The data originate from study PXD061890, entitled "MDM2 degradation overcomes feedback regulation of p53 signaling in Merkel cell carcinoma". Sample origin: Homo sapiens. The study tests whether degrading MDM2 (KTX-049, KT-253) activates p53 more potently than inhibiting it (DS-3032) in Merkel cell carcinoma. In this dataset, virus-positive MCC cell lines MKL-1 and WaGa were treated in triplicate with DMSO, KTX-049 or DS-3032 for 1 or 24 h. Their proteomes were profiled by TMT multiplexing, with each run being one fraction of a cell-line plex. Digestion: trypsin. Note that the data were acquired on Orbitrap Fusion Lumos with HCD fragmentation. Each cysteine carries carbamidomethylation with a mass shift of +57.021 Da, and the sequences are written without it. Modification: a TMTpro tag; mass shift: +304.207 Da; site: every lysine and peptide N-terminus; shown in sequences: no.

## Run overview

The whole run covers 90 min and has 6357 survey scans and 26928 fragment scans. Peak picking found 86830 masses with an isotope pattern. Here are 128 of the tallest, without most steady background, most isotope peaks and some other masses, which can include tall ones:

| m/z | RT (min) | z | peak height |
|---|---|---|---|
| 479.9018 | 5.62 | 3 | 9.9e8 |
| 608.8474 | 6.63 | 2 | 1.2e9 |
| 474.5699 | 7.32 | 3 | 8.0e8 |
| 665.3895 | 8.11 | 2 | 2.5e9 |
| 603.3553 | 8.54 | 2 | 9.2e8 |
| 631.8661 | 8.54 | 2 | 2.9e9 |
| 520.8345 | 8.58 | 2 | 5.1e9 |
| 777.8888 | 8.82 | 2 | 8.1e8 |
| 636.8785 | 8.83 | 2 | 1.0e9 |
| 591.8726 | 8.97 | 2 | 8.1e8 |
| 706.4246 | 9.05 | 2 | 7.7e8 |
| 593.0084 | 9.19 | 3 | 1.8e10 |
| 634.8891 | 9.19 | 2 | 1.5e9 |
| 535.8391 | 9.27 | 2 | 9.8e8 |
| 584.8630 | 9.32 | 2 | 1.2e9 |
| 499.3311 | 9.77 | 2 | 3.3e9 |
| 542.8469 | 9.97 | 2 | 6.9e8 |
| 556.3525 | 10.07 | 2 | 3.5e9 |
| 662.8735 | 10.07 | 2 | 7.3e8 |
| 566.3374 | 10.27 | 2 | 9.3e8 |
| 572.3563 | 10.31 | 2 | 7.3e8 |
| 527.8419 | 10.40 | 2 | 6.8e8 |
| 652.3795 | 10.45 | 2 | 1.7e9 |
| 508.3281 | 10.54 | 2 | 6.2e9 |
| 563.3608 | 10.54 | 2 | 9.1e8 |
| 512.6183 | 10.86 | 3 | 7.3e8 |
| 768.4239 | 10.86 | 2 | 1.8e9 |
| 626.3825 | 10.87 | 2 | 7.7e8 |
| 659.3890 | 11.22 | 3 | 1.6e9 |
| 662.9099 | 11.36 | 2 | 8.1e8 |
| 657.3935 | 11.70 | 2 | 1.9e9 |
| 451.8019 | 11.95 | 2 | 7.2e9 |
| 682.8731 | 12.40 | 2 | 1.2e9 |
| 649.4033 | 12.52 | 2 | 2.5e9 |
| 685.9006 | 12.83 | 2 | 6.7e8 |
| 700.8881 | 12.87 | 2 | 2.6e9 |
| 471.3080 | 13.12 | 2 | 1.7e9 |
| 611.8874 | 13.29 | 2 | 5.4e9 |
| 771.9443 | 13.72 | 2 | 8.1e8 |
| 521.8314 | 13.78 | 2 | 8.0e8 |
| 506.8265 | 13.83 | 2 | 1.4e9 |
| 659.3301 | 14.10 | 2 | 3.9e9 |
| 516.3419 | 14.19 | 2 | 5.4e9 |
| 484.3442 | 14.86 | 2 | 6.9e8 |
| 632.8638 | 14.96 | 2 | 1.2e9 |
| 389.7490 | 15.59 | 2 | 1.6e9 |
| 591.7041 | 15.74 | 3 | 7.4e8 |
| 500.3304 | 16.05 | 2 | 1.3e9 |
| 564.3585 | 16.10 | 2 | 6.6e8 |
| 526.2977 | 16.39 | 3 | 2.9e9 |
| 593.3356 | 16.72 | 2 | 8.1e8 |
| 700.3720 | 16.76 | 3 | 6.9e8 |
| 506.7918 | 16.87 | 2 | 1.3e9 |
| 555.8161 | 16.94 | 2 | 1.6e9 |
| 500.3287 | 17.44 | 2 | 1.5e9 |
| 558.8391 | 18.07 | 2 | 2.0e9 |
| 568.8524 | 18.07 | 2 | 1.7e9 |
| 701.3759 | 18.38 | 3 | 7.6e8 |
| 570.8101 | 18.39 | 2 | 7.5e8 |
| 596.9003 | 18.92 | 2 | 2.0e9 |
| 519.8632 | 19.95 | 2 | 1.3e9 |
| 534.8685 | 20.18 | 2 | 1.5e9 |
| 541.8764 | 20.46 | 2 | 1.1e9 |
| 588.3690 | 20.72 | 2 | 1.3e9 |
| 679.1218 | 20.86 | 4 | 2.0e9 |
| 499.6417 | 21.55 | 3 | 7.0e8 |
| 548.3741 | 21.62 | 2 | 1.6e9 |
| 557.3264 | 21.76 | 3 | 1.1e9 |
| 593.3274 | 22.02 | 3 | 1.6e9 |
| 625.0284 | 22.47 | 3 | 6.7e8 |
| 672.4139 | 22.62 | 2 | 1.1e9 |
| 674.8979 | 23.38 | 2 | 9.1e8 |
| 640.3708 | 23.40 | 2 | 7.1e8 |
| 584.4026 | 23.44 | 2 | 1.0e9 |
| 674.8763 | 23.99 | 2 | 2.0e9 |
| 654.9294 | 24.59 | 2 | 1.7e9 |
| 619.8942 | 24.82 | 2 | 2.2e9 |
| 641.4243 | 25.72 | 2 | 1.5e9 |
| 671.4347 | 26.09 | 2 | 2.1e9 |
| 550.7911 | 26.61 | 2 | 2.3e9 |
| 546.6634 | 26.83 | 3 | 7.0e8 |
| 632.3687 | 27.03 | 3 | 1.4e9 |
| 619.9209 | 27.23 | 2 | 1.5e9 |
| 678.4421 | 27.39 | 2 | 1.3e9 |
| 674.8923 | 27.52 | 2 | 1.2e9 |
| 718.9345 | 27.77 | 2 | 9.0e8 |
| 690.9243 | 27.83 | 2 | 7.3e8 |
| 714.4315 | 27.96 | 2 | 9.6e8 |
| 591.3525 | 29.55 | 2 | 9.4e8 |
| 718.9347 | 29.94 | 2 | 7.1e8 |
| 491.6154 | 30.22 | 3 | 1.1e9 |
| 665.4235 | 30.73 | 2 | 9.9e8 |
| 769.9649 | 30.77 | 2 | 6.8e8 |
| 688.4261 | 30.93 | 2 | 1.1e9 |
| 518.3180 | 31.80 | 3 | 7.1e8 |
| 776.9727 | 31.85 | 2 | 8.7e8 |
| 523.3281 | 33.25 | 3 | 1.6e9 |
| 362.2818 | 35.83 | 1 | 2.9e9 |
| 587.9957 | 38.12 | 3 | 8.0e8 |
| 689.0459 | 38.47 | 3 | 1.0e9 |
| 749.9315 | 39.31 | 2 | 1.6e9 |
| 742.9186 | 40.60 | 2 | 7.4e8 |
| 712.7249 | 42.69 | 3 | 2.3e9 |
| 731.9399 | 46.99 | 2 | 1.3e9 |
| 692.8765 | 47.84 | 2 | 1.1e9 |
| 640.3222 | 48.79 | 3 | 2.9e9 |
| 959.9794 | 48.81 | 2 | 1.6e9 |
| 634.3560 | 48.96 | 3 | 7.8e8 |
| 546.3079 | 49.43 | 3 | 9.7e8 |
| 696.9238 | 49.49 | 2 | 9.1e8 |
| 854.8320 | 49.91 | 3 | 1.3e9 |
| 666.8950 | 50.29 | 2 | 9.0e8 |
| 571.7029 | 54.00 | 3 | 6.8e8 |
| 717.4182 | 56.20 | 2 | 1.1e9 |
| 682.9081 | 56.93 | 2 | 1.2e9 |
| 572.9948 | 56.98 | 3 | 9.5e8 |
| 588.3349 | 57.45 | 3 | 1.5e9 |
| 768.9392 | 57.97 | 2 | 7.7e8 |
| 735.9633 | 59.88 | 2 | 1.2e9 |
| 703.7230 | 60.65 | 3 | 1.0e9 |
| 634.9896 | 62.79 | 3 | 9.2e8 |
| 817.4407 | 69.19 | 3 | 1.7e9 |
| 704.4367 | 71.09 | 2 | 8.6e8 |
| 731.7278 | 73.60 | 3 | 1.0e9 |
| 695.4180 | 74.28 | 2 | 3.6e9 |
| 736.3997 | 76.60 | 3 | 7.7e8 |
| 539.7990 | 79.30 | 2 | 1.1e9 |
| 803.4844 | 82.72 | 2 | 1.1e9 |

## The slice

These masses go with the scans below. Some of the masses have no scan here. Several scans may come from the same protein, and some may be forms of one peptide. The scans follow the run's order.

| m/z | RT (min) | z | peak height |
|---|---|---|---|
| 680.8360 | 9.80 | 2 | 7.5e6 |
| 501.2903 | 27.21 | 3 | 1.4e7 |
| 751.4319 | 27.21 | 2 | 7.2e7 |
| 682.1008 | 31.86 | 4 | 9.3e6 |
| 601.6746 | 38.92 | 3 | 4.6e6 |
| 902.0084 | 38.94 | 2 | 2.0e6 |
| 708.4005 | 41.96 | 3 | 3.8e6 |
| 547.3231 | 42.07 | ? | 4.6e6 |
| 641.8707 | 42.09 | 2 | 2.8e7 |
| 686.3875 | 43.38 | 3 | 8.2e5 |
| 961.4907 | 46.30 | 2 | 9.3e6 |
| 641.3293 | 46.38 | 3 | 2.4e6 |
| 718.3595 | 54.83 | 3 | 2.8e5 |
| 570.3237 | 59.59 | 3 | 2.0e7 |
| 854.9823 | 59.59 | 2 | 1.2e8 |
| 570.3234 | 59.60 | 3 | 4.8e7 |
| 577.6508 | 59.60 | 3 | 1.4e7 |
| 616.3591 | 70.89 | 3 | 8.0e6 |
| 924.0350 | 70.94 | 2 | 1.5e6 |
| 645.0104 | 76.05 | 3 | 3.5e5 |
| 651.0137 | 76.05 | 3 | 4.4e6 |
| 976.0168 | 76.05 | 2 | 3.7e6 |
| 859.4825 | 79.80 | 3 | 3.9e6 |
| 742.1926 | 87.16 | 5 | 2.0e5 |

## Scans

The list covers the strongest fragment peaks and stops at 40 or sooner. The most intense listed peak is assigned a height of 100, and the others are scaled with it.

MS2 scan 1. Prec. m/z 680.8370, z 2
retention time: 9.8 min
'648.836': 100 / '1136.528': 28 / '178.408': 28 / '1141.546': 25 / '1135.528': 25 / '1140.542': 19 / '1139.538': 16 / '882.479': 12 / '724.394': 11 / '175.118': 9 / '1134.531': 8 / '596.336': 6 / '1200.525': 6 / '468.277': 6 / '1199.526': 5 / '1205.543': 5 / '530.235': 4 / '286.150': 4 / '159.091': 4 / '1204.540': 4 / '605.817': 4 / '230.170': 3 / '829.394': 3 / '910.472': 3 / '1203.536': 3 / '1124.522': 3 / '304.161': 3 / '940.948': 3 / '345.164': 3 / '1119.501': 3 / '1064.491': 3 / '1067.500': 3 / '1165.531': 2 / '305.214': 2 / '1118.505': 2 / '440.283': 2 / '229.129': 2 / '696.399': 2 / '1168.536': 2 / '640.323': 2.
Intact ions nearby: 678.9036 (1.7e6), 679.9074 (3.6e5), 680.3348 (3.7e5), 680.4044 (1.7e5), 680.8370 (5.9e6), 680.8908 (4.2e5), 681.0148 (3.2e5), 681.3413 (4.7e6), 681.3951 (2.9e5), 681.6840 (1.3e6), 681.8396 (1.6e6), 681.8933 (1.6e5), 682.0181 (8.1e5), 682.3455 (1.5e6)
Peak assignments: [(159.09, "imm. W"), (175.12, "y1"), (286.15, "y2-H2O"), (304.16, "y2"), (305.21, "tag ion"), (440.28, "a1"), (468.28, "b1"), (596.34, "b2"), (648.84, "parent-CH4SO^2+"), (696.40, "a3"), (724.39, "b3"), (829.39, "y6-CH4SO"), (882.48, "a4"), (910.47, "b4"), (1168.54, "b6-H2O")]
Assignment: YQQWM[Oxidation]ER (confidence 90%)

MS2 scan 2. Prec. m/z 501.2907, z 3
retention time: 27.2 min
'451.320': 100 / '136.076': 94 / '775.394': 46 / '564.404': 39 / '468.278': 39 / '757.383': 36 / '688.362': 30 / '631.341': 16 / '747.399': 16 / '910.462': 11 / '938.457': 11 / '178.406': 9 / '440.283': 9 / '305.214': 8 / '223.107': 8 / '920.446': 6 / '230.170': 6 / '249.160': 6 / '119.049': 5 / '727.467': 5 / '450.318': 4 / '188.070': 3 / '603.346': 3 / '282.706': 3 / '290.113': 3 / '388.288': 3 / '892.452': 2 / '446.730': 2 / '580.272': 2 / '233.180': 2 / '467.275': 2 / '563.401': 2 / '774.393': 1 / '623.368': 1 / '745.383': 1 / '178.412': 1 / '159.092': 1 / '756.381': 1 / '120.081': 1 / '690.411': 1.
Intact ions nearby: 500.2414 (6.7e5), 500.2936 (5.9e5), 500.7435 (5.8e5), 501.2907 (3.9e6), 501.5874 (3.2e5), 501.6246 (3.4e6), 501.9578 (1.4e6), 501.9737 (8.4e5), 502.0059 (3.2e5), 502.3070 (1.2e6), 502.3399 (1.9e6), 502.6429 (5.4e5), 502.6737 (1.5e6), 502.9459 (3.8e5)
Peak assignments: [(136.08, "imm. Y"), (282.71, "y2^2+"), (305.21, "tag ion"), (440.28, "a1"), (451.32, "y1"), (468.28, "b1"), (564.40, "y2"), (603.35, "a2"), (631.34, "b2"), (688.36, "b3"), (727.47, "y3"), (747.40, "a4"), (757.38, "b4-H2O"), (775.39, "b4"), (910.46, "a5"), (920.45, "b5-H2O"), (938.46, "b5")]
Assignment: YYGSYLK (confidence 99%)

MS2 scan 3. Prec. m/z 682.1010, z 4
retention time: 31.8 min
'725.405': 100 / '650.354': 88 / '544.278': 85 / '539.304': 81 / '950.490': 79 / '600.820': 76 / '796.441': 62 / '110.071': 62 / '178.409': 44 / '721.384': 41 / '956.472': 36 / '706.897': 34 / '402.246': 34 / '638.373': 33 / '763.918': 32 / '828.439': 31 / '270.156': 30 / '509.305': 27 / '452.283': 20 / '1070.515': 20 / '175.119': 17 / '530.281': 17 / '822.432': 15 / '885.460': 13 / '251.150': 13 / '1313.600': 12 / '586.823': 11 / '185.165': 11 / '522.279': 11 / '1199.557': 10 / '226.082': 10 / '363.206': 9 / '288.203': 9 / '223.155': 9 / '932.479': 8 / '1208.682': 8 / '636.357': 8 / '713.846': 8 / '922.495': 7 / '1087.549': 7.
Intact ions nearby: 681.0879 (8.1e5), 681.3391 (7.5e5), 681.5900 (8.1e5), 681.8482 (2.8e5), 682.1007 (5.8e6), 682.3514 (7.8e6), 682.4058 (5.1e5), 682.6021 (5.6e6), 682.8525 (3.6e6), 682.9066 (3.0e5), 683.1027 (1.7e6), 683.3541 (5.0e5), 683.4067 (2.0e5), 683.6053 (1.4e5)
Peak assignments: [(110.07, "imm. H"), (175.12, "y1"), (223.16, "int(HL-CO)"), (251.15, "int(HL)"), (270.16, "y4^2+"), (288.20, "y2"), (363.21, "y6^2+"), (402.25, "y3"), (452.28, "b1"), (509.31, "b2"), (522.28, "y4-NH3"), (539.30, "y4"), (544.28, "b7^2+"), (600.82, "b8^2+"), (638.37, "y5"), (650.35, "b9^2+"), (706.90, "b10^2+"), (713.85, "y12^2+"), (721.38, "b4"), (725.41, "y6"), (763.92, "b11^2+"), (796.44, "y7"), (822.43, "b5"), (828.44, "b12^2+"), (885.46, "b13^2+"), (922.50, "a6"), (932.48, "b6-H2O"), (950.49, "b6"), (956.47, "y8"), (1070.52, "y9"), (1087.55, "b7"), (1199.56, "y10"), (1313.60, "y11")]
Assignment: FGPDTQHLVLNENCASVHNLR (confidence 99%)

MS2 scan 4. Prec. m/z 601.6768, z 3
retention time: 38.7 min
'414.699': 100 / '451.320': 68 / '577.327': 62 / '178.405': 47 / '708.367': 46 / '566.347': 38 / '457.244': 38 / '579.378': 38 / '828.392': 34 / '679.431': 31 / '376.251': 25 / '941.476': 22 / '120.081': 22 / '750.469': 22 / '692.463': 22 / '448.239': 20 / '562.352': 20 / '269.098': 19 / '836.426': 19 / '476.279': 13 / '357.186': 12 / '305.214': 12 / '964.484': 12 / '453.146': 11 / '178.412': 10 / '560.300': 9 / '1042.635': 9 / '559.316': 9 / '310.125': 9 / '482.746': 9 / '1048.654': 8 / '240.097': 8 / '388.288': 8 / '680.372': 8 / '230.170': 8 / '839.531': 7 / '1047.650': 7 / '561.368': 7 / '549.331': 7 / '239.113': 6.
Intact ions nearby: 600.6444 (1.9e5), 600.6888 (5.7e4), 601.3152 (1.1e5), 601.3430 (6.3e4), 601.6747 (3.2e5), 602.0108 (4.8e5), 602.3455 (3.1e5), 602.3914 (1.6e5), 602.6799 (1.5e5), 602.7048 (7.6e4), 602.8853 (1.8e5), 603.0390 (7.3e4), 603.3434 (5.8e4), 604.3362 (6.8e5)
Peak assignments: [(120.08, "imm. F"), (305.21, "tag ion"), (451.32, "y1"), (476.28, "b2"), (549.33, "a3"), (559.32, "b3-H2O"), (560.30, "b3-NH3"), (561.37, "y2-H2O"), (562.35, "y2-NH3"), (577.33, "b3"), (579.38, "y2"), (680.37, "a4"), (692.46, "y3"), (708.37, "b4"), (836.43, "b5"), (839.53, "y4"), (964.48, "b6")]
Assignment: GNTMQQFLQK (confidence 99%)

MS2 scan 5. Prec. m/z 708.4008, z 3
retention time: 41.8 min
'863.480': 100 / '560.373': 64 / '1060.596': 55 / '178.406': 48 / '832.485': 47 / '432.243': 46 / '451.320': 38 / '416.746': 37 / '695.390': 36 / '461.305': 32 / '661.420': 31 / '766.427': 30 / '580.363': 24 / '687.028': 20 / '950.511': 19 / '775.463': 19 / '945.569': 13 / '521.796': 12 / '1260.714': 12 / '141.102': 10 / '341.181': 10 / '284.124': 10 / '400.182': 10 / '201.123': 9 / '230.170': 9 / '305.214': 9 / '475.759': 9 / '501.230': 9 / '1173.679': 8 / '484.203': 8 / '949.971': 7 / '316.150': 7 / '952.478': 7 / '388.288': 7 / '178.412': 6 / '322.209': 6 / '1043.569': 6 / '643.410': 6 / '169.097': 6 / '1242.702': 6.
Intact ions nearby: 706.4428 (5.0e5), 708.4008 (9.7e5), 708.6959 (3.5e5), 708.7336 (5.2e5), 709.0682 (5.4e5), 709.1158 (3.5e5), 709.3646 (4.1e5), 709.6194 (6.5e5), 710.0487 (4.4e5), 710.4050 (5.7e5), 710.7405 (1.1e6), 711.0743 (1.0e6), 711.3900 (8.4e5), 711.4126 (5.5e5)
Peak assignments: [(141.10, "int(PA-CO)"), (169.10, "int(PA)"), (201.12, "int(VT)"), (284.12, "int(PAD)"), (305.21, "tag ion"), (316.15, "int(DLS)"), (400.18, "int(NGLD)"), (432.24, "y5^2+"), (451.32, "y1"), (461.31, "b2"), (475.76, "y6^2+"), (560.37, "b3"), (580.36, "y2"), (643.41, "b4-H2O"), (661.42, "b4"), (695.39, "y3"), (766.43, "y4"), (775.46, "b5"), (832.49, "b6"), (863.48, "y5"), (945.57, "b7"), (950.51, "y6"), (1043.57, "b8-NH3"), (1060.60, "b8"), (1173.68, "b9"), (1242.70, "b10-H2O"), (1260.71, "b10")]
Assignment: GVVTNGLDLSPADEK (confidence 99%)

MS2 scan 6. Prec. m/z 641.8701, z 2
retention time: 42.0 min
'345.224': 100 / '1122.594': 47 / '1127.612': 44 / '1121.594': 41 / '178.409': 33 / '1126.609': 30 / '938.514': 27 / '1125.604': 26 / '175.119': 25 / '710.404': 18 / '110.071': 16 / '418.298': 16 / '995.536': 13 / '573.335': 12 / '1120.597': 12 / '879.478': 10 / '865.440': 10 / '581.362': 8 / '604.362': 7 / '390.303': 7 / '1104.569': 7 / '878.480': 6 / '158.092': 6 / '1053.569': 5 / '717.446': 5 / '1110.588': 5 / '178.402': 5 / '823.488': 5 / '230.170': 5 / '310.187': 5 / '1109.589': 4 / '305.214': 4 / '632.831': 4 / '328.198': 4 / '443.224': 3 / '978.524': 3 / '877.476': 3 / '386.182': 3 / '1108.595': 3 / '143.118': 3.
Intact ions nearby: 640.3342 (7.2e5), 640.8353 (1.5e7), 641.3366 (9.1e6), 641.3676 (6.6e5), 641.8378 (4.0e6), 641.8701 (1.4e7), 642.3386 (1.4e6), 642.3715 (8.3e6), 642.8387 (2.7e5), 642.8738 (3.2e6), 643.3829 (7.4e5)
Peak assignments: [(158.09, "y1-NH3"), (175.12, "y1"), (305.21, "tag ion"), (328.20, "y3-NH3"), (345.22, "y3"), (390.30, "a1"), (418.30, "b1"), (443.22, "y4-NH3"), (573.34, "y5"), (581.36, "b2"), (710.40, "b3"), (823.49, "b4"), (865.44, "y7"), (938.51, "b5"), (995.54, "b6")]
Assignment: LYELDGLR (confidence 99%)

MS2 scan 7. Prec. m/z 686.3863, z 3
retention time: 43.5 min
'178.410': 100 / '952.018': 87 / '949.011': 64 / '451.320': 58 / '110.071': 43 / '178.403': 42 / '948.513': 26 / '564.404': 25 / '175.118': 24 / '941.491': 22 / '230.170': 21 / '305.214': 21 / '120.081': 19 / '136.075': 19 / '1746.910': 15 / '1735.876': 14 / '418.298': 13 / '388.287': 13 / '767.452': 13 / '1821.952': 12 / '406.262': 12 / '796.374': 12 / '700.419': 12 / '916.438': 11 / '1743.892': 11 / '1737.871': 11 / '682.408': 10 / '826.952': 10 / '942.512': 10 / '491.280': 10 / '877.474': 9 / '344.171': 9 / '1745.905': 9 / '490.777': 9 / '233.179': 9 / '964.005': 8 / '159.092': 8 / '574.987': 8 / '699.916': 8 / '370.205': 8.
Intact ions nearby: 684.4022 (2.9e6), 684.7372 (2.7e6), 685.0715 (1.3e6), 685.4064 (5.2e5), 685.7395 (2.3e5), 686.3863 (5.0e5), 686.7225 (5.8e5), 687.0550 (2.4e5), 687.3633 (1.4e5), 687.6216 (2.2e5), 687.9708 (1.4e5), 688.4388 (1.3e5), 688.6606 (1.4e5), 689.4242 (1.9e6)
Peak assignments: [(120.08, "imm. F"), (136.08, "imm. Y"), (159.09, "imm. W"), (175.12, "y1"), (305.21, "tag ion"), (344.17, "y2-NH3"), (406.26, "b1"), (682.41, "b3"), (767.45, "b8^2+"), (796.37, "y6")]
Assignment: TYLFKGSQYWR (confidence 90%)

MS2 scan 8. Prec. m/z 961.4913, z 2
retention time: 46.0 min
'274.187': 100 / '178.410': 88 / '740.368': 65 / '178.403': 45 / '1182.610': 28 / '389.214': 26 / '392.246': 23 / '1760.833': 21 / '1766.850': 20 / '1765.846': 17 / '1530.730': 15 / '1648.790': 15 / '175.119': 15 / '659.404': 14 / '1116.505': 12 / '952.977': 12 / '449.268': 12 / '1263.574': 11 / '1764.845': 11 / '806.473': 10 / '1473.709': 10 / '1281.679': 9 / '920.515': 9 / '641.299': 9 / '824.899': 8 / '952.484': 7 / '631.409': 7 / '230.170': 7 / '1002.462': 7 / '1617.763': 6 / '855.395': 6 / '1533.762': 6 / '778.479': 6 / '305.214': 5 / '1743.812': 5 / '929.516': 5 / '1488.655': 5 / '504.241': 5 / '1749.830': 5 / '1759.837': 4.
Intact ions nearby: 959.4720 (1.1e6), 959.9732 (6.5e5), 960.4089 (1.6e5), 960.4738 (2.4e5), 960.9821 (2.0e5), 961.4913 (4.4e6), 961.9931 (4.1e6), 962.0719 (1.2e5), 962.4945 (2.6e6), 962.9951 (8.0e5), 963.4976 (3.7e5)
Peak assignments: [(175.12, "y1"), (274.19, "y2"), (305.21, "tag ion"), (389.21, "y3"), (392.25, "b1"), (449.27, "b2"), (504.24, "y4"), (631.41, "a4"), (641.30, "y5"), (659.40, "b4"), (740.37, "y6"), (778.48, "a5"), (806.47, "b5"), (824.90, "b12^2+"), (855.40, "y7"), (920.52, "b6"), (952.48, "parent-H2O^2+"), (952.98, "parent-NH3^2+"), (1002.46, "y8"), (1116.51, "y9"), (1182.61, "b8"), (1263.57, "y10"), (1281.68, "b9"), (1473.71, "y12"), (1530.73, "y13"), (1533.76, "b11"), (1648.79, "b12")]
Assignment: SGPLFNFDVHDDVR (confidence 99%)

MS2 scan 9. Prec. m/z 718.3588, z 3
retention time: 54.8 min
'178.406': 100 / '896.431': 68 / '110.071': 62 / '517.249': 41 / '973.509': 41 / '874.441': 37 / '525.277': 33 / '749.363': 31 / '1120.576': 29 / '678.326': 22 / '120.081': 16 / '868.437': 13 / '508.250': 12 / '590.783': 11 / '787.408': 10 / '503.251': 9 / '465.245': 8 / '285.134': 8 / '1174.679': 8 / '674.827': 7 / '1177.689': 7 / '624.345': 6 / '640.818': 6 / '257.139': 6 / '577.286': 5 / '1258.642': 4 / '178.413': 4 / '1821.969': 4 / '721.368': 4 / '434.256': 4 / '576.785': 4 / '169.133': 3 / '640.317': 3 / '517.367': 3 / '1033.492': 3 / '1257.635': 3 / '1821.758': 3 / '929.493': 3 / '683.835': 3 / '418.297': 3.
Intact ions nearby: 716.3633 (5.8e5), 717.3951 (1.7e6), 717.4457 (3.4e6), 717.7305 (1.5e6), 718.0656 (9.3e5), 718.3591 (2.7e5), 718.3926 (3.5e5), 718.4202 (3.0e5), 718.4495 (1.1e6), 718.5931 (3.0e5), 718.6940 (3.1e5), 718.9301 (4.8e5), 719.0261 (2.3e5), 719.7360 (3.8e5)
Peak assignments: [(110.07, "imm. H"), (120.08, "imm. F"), (257.14, "int(FH-CO)"), (285.13, "int(FH)"), (434.26, "b1"), (508.25, "y5-NH3"), (517.25, "b6^2+"), (525.28, "y5"), (590.78, "b7^2+"), (624.35, "y6"), (640.32, "b8^2+"), (674.83, "b9-H2O^2+"), (678.33, "b3"), (683.84, "b9^2+"), (721.37, "a4"), (749.36, "b4"), (787.41, "y7"), (868.44, "a5"), (874.44, "y8"), (896.43, "b5"), (973.51, "y9"), (1033.49, "b6"), (1120.58, "y10"), (1257.64, "y11"), (1258.64, "y11 13C")]
Assignment: EEDAFHFVSYVPVN[Ammonia-loss]GR (confidence 70%); alternatively something unlisted (confidence 30%)

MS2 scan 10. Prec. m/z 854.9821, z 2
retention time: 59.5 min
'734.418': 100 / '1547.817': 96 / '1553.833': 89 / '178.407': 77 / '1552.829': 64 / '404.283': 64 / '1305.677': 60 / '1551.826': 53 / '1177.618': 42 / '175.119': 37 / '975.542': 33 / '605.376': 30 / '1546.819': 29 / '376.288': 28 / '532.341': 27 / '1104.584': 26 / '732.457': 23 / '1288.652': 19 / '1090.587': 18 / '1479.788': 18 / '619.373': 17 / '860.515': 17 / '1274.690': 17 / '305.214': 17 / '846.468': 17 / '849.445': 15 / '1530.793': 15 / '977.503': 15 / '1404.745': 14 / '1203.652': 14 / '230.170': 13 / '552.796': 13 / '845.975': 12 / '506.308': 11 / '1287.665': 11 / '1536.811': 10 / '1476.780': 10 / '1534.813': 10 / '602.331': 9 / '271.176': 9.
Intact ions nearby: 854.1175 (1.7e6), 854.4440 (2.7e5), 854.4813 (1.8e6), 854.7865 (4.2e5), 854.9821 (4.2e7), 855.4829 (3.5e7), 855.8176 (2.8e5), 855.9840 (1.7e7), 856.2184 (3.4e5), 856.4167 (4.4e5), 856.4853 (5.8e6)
Peak assignments: [(175.12, "y1"), (271.18, "y2-NH3"), (305.21, "tag ion"), (376.29, "a1"), (404.28, "b1"), (506.31, "y4"), (532.34, "b2"), (605.38, "y5"), (619.37, "b3"), (732.46, "b4"), (734.42, "y6"), (845.98, "parent-H2O^2+"), (846.47, "parent-NH3^2+"), (849.45, "y7"), (860.52, "b5"), (975.54, "b6"), (977.50, "y8"), (1090.59, "y9"), (1104.58, "b7"), (1177.62, "y10"), (1203.65, "b8"), (1274.69, "b9"), (1287.67, "y11-H2O"), (1288.65, "y11-NH3"), (1305.68, "y11")]
Assignment: VQSLQDEVAFLR (confidence 99%)

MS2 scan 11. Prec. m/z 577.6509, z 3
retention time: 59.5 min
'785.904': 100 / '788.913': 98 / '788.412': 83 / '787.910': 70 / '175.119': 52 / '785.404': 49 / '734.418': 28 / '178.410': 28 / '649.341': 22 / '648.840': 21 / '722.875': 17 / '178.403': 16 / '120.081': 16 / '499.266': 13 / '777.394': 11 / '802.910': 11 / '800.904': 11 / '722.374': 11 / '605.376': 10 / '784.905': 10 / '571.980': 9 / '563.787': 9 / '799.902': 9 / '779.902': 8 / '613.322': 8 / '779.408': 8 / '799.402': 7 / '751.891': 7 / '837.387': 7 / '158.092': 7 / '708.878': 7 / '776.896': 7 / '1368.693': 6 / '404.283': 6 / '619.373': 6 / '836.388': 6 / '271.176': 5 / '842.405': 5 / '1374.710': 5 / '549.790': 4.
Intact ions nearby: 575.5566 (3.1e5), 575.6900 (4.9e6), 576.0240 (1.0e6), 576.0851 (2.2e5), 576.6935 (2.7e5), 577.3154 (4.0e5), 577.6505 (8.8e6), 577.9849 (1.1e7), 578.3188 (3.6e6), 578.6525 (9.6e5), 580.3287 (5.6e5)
Peak assignments: [(120.08, "imm. F"), (158.09, "y1-NH3"), (175.12, "y1"), (271.18, "y2-NH3"), (404.28, "b1"), (571.98, "parent-NH3^3+"), (605.38, "y5"), (619.37, "b3"), (734.42, "y6")]
Assignment: VQSLQDEVAFLR and a sodium ion in place of a proton (+21.982 Da), position not fixed by the fragments (confidence 40%); alternatively something unlisted (confidence 60%)

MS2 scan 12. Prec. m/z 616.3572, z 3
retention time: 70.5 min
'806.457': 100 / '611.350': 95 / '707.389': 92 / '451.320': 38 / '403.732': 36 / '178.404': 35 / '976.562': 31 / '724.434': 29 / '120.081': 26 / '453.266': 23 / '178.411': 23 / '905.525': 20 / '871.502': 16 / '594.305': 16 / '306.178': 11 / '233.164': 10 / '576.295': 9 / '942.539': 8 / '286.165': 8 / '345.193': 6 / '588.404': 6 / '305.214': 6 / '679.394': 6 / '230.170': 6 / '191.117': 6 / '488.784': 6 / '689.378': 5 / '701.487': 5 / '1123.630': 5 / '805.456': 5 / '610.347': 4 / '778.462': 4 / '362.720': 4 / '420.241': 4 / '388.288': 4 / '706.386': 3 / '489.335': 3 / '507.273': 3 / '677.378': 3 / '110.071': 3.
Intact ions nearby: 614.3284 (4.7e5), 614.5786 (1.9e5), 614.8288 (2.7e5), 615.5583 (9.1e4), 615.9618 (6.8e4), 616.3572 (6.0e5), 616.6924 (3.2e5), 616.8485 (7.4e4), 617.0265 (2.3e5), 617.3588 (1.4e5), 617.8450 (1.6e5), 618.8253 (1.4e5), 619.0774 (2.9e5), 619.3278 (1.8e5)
Peak assignments: [(120.08, "imm. F"), (305.21, "tag ion"), (306.18, "y2^2+"), (362.72, "y3^2+"), (420.24, "b1"), (451.32, "y1"), (507.27, "b2"), (576.30, "b3-H2O"), (594.31, "b3"), (611.35, "y2"), (679.39, "a4"), (689.38, "b4-H2O"), (707.39, "b4"), (724.43, "y3"), (778.46, "a5"), (806.46, "b5"), (871.50, "y4"), (905.53, "b6"), (942.54, "y5"), (976.56, "b7"), (1123.63, "b8")]
Assignment: DSSLVVAFICK (confidence 99%)

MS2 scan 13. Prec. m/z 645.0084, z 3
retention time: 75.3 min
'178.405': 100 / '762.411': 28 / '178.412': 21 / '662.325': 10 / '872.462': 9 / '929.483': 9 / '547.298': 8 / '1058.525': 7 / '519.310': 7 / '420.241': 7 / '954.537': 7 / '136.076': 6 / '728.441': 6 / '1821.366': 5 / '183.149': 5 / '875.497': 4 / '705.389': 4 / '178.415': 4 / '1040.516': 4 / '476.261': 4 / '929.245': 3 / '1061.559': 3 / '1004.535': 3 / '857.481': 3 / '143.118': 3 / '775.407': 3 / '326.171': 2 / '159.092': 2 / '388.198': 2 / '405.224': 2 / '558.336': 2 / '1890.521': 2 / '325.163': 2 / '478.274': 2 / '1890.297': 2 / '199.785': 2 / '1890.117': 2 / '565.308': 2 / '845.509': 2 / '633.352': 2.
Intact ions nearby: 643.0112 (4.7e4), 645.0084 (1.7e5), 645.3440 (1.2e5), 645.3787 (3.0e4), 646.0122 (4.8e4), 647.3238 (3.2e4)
Peak assignments: [(159.09, "imm. W"), (326.17, "int(PID)"), (388.20, "y3-NH3"), (405.22, "y3"), (420.24, "b1"), (476.26, "y4"), (519.31, "b2"), (547.30, "y5"), (662.33, "y6"), (705.39, "b3"), (762.41, "b4"), (775.41, "y7"), (857.48, "b5-H2O"), (872.46, "y8"), (875.50, "b5"), (929.48, "y9"), (1004.54, "b6"), (1040.52, "y10-H2O"), (1058.53, "y10"), (1061.56, "b7")]
Assignment: DVWGIEGPIDAAFT[Dehydrated]R (confidence 85%); alternatively something unlisted (confidence 15%)

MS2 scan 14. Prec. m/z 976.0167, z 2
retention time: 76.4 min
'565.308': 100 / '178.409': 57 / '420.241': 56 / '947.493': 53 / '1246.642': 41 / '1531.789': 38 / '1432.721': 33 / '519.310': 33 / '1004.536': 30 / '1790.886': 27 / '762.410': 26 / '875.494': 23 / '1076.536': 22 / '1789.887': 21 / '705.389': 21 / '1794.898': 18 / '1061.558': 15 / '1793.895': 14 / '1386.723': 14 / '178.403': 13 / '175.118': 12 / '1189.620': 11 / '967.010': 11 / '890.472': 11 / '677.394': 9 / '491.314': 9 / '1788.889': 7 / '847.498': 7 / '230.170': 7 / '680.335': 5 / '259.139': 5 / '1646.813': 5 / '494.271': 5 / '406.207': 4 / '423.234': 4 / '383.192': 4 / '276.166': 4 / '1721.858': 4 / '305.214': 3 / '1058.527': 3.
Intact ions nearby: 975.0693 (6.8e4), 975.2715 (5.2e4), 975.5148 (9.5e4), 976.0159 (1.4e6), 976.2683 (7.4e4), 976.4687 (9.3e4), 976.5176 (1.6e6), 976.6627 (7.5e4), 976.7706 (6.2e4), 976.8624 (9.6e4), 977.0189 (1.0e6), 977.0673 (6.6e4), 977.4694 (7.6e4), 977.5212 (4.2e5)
Relative to scan 13, this peptide measures about 18.02 Da heavier. Shared peaks include that scan's b1, b2, b3, b4, b5, b6 and b7. Moved by the same mass: that scan's y3 to 423.23, y4 to 494.27, y5 to 565.31, y6 to 680.34, y8 to 890.47.
Peak assignments: [(175.12, "y1"), (259.14, "y2-NH3"), (276.17, "y2"), (305.21, "tag ion"), (383.19, "int(GPID)"), (406.21, "y3-NH3"), (420.24, "b1"), (423.23, "y3"), (491.31, "a2"), (494.27, "y4"), (519.31, "b2"), (565.31, "y5"), (677.39, "a3"), (680.34, "y6"), (705.39, "b3"), (762.41, "b4"), (847.50, "a5"), (875.49, "b5"), (890.47, "y8"), (947.49, "y9"), (967.01, "parent-H2O^2+"), (1004.54, "b6"), (1058.53, "y10-H2O"), (1061.56, "b7"), (1076.54, "y10"), (1189.62, "y11"), (1246.64, "y12"), (1386.72, "b10"), (1432.72, "y13"), (1531.79, "y14")]
Assignment: DVWGIEGPIDAAFTR (confidence 99%)

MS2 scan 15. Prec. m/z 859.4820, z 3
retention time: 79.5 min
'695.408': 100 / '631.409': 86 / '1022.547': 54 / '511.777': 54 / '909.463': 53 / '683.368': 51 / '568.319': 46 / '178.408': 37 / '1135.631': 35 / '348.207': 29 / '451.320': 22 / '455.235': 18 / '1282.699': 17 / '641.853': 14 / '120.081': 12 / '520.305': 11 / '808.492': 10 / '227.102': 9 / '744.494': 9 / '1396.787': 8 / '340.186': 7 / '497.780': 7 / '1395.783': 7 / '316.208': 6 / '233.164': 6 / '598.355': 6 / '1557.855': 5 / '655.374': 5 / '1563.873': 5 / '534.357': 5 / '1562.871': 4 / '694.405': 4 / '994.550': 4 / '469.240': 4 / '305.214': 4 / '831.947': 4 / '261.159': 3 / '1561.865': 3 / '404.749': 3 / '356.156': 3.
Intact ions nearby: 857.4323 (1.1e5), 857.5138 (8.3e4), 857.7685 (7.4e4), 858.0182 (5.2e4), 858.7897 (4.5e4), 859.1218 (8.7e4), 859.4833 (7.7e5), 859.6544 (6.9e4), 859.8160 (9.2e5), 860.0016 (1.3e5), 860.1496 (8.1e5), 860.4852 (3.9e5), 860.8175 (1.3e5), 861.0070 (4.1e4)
Peak assignments: [(120.08, "imm. F"), (227.10, "int(PE)"), (233.16, "int(IF-CO)"), (261.16, "int(IF)"), (305.21, "tag ion"), (316.21, "y3-CH4SO^2+"), (340.19, "int(PEI)"), (348.21, "y3^2+"), (404.75, "y4^2+"), (451.32, "y1"), (520.31, "b2"), (534.36, "y2-CH4SO"), (598.36, "y2"), (631.41, "y3-CH4SO"), (655.37, "a3"), (683.37, "b3"), (695.41, "y3"), (744.49, "y4-CH4SO"), (808.49, "y4"), (909.46, "b5"), (994.55, "a6"), (1022.55, "b6"), (1135.63, "b7"), (1282.70, "b8"), (1395.78, "b9"), (1396.79, "b9 13C")]
Assignment: SQYPEIIFLGTGSAIPM[Oxidation]K (confidence 99%)

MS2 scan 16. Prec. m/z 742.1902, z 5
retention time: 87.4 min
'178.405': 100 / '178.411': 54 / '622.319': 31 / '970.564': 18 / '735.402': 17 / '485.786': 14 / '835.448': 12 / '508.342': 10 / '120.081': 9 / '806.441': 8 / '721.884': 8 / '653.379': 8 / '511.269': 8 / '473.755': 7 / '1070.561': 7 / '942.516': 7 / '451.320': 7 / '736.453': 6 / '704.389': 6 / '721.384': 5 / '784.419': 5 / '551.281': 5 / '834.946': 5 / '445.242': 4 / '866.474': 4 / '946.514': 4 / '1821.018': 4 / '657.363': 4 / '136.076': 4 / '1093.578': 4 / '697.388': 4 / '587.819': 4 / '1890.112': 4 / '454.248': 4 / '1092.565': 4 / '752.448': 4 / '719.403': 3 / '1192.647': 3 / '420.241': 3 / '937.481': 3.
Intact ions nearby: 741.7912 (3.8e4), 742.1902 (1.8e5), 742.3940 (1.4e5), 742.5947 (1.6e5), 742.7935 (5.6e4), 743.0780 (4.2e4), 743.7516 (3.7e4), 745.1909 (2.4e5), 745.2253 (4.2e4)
Peak assignments: none
Assignment: not identified

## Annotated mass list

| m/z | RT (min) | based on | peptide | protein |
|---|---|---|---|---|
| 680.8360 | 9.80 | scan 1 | YQQWM[Oxidation]ER | ELAC2 |
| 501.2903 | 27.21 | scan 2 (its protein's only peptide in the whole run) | YYGSYLK | STK24 (or a close relative) (rests on one peptide) |
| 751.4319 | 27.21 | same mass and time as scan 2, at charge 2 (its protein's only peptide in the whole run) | YYGSYLK | STK24 (or a close relative) (rests on one peptide) |
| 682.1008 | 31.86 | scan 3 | FGPDTQHLVLNENCASVHNLR | ELAC2 |
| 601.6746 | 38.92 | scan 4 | GNTMQQFLQK | FAM50A |
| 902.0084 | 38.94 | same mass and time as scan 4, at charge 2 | GNTMQQFLQK | FAM50A |
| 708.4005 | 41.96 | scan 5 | GVVTNGLDLSPADEK | NEFM |
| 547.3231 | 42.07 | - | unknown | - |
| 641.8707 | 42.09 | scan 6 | LYELDGLR | UCHL5 |
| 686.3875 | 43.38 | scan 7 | TYLFKGSQYWR | VTN |
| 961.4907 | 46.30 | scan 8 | SGPLFNFDVHDDVR | FAM50A |
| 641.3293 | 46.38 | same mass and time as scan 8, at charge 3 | SGPLFNFDVHDDVR | FAM50A |
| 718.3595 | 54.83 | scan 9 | EEDAFHFVSYVPVN[Ammonia-loss]GR (uncertain) | UCHL5, if the peptide is right |
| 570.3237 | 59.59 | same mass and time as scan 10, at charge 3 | VQSLQDEVAFLR | NEFM |
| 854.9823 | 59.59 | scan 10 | VQSLQDEVAFLR | NEFM |
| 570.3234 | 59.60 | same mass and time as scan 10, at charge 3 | VQSLQDEVAFLR | NEFM |
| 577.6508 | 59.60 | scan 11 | VQSLQDEVAFLR + a sodium ion in place of a proton (+21.982 Da) (site open) (only a guess) | NEFM, if the peptide is right |
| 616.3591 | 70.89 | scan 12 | DSSLVVAFICK | ELAC2 |
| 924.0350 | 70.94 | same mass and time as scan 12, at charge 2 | DSSLVVAFICK | ELAC2 |
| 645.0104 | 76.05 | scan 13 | DVWGIEGPIDAAFT[Dehydrated]R | VTN |
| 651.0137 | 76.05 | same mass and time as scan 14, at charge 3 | DVWGIEGPIDAAFTR | VTN |
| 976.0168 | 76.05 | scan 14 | DVWGIEGPIDAAFTR | VTN |
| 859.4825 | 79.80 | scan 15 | SQYPEIIFLGTGSAIPM[Oxidation]K | ELAC2 |
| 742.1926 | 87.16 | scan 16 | unknown | - |

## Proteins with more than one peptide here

- Scans 1, 3, 12 and 15: 4 peptides of Zinc phosphodiesterase ELAC protein 2 (ELAC2, Q9BQ52). These scans cover residues 236-246, 354-381 and 478-495 of its 826 residues.
- Scans 4 and 8: 2 peptides of Protein FAM50A (FAM50A, Q14320). These scans cover residues 220-229 and 276-289 of its 339 residues.
- Scans 5 and 10: 2 peptides of Neurofilament medium polypeptide (NEFM, P07197). These scans cover residues 224-235 and 828-842 of its 916 residues. Scan 11 may belong here too.
- Scans 7, 13 and 14: 2 peptides of Vitronectin (VTN, P04004). These scans cover residues 198-212 and 219-229 of its 478 residues.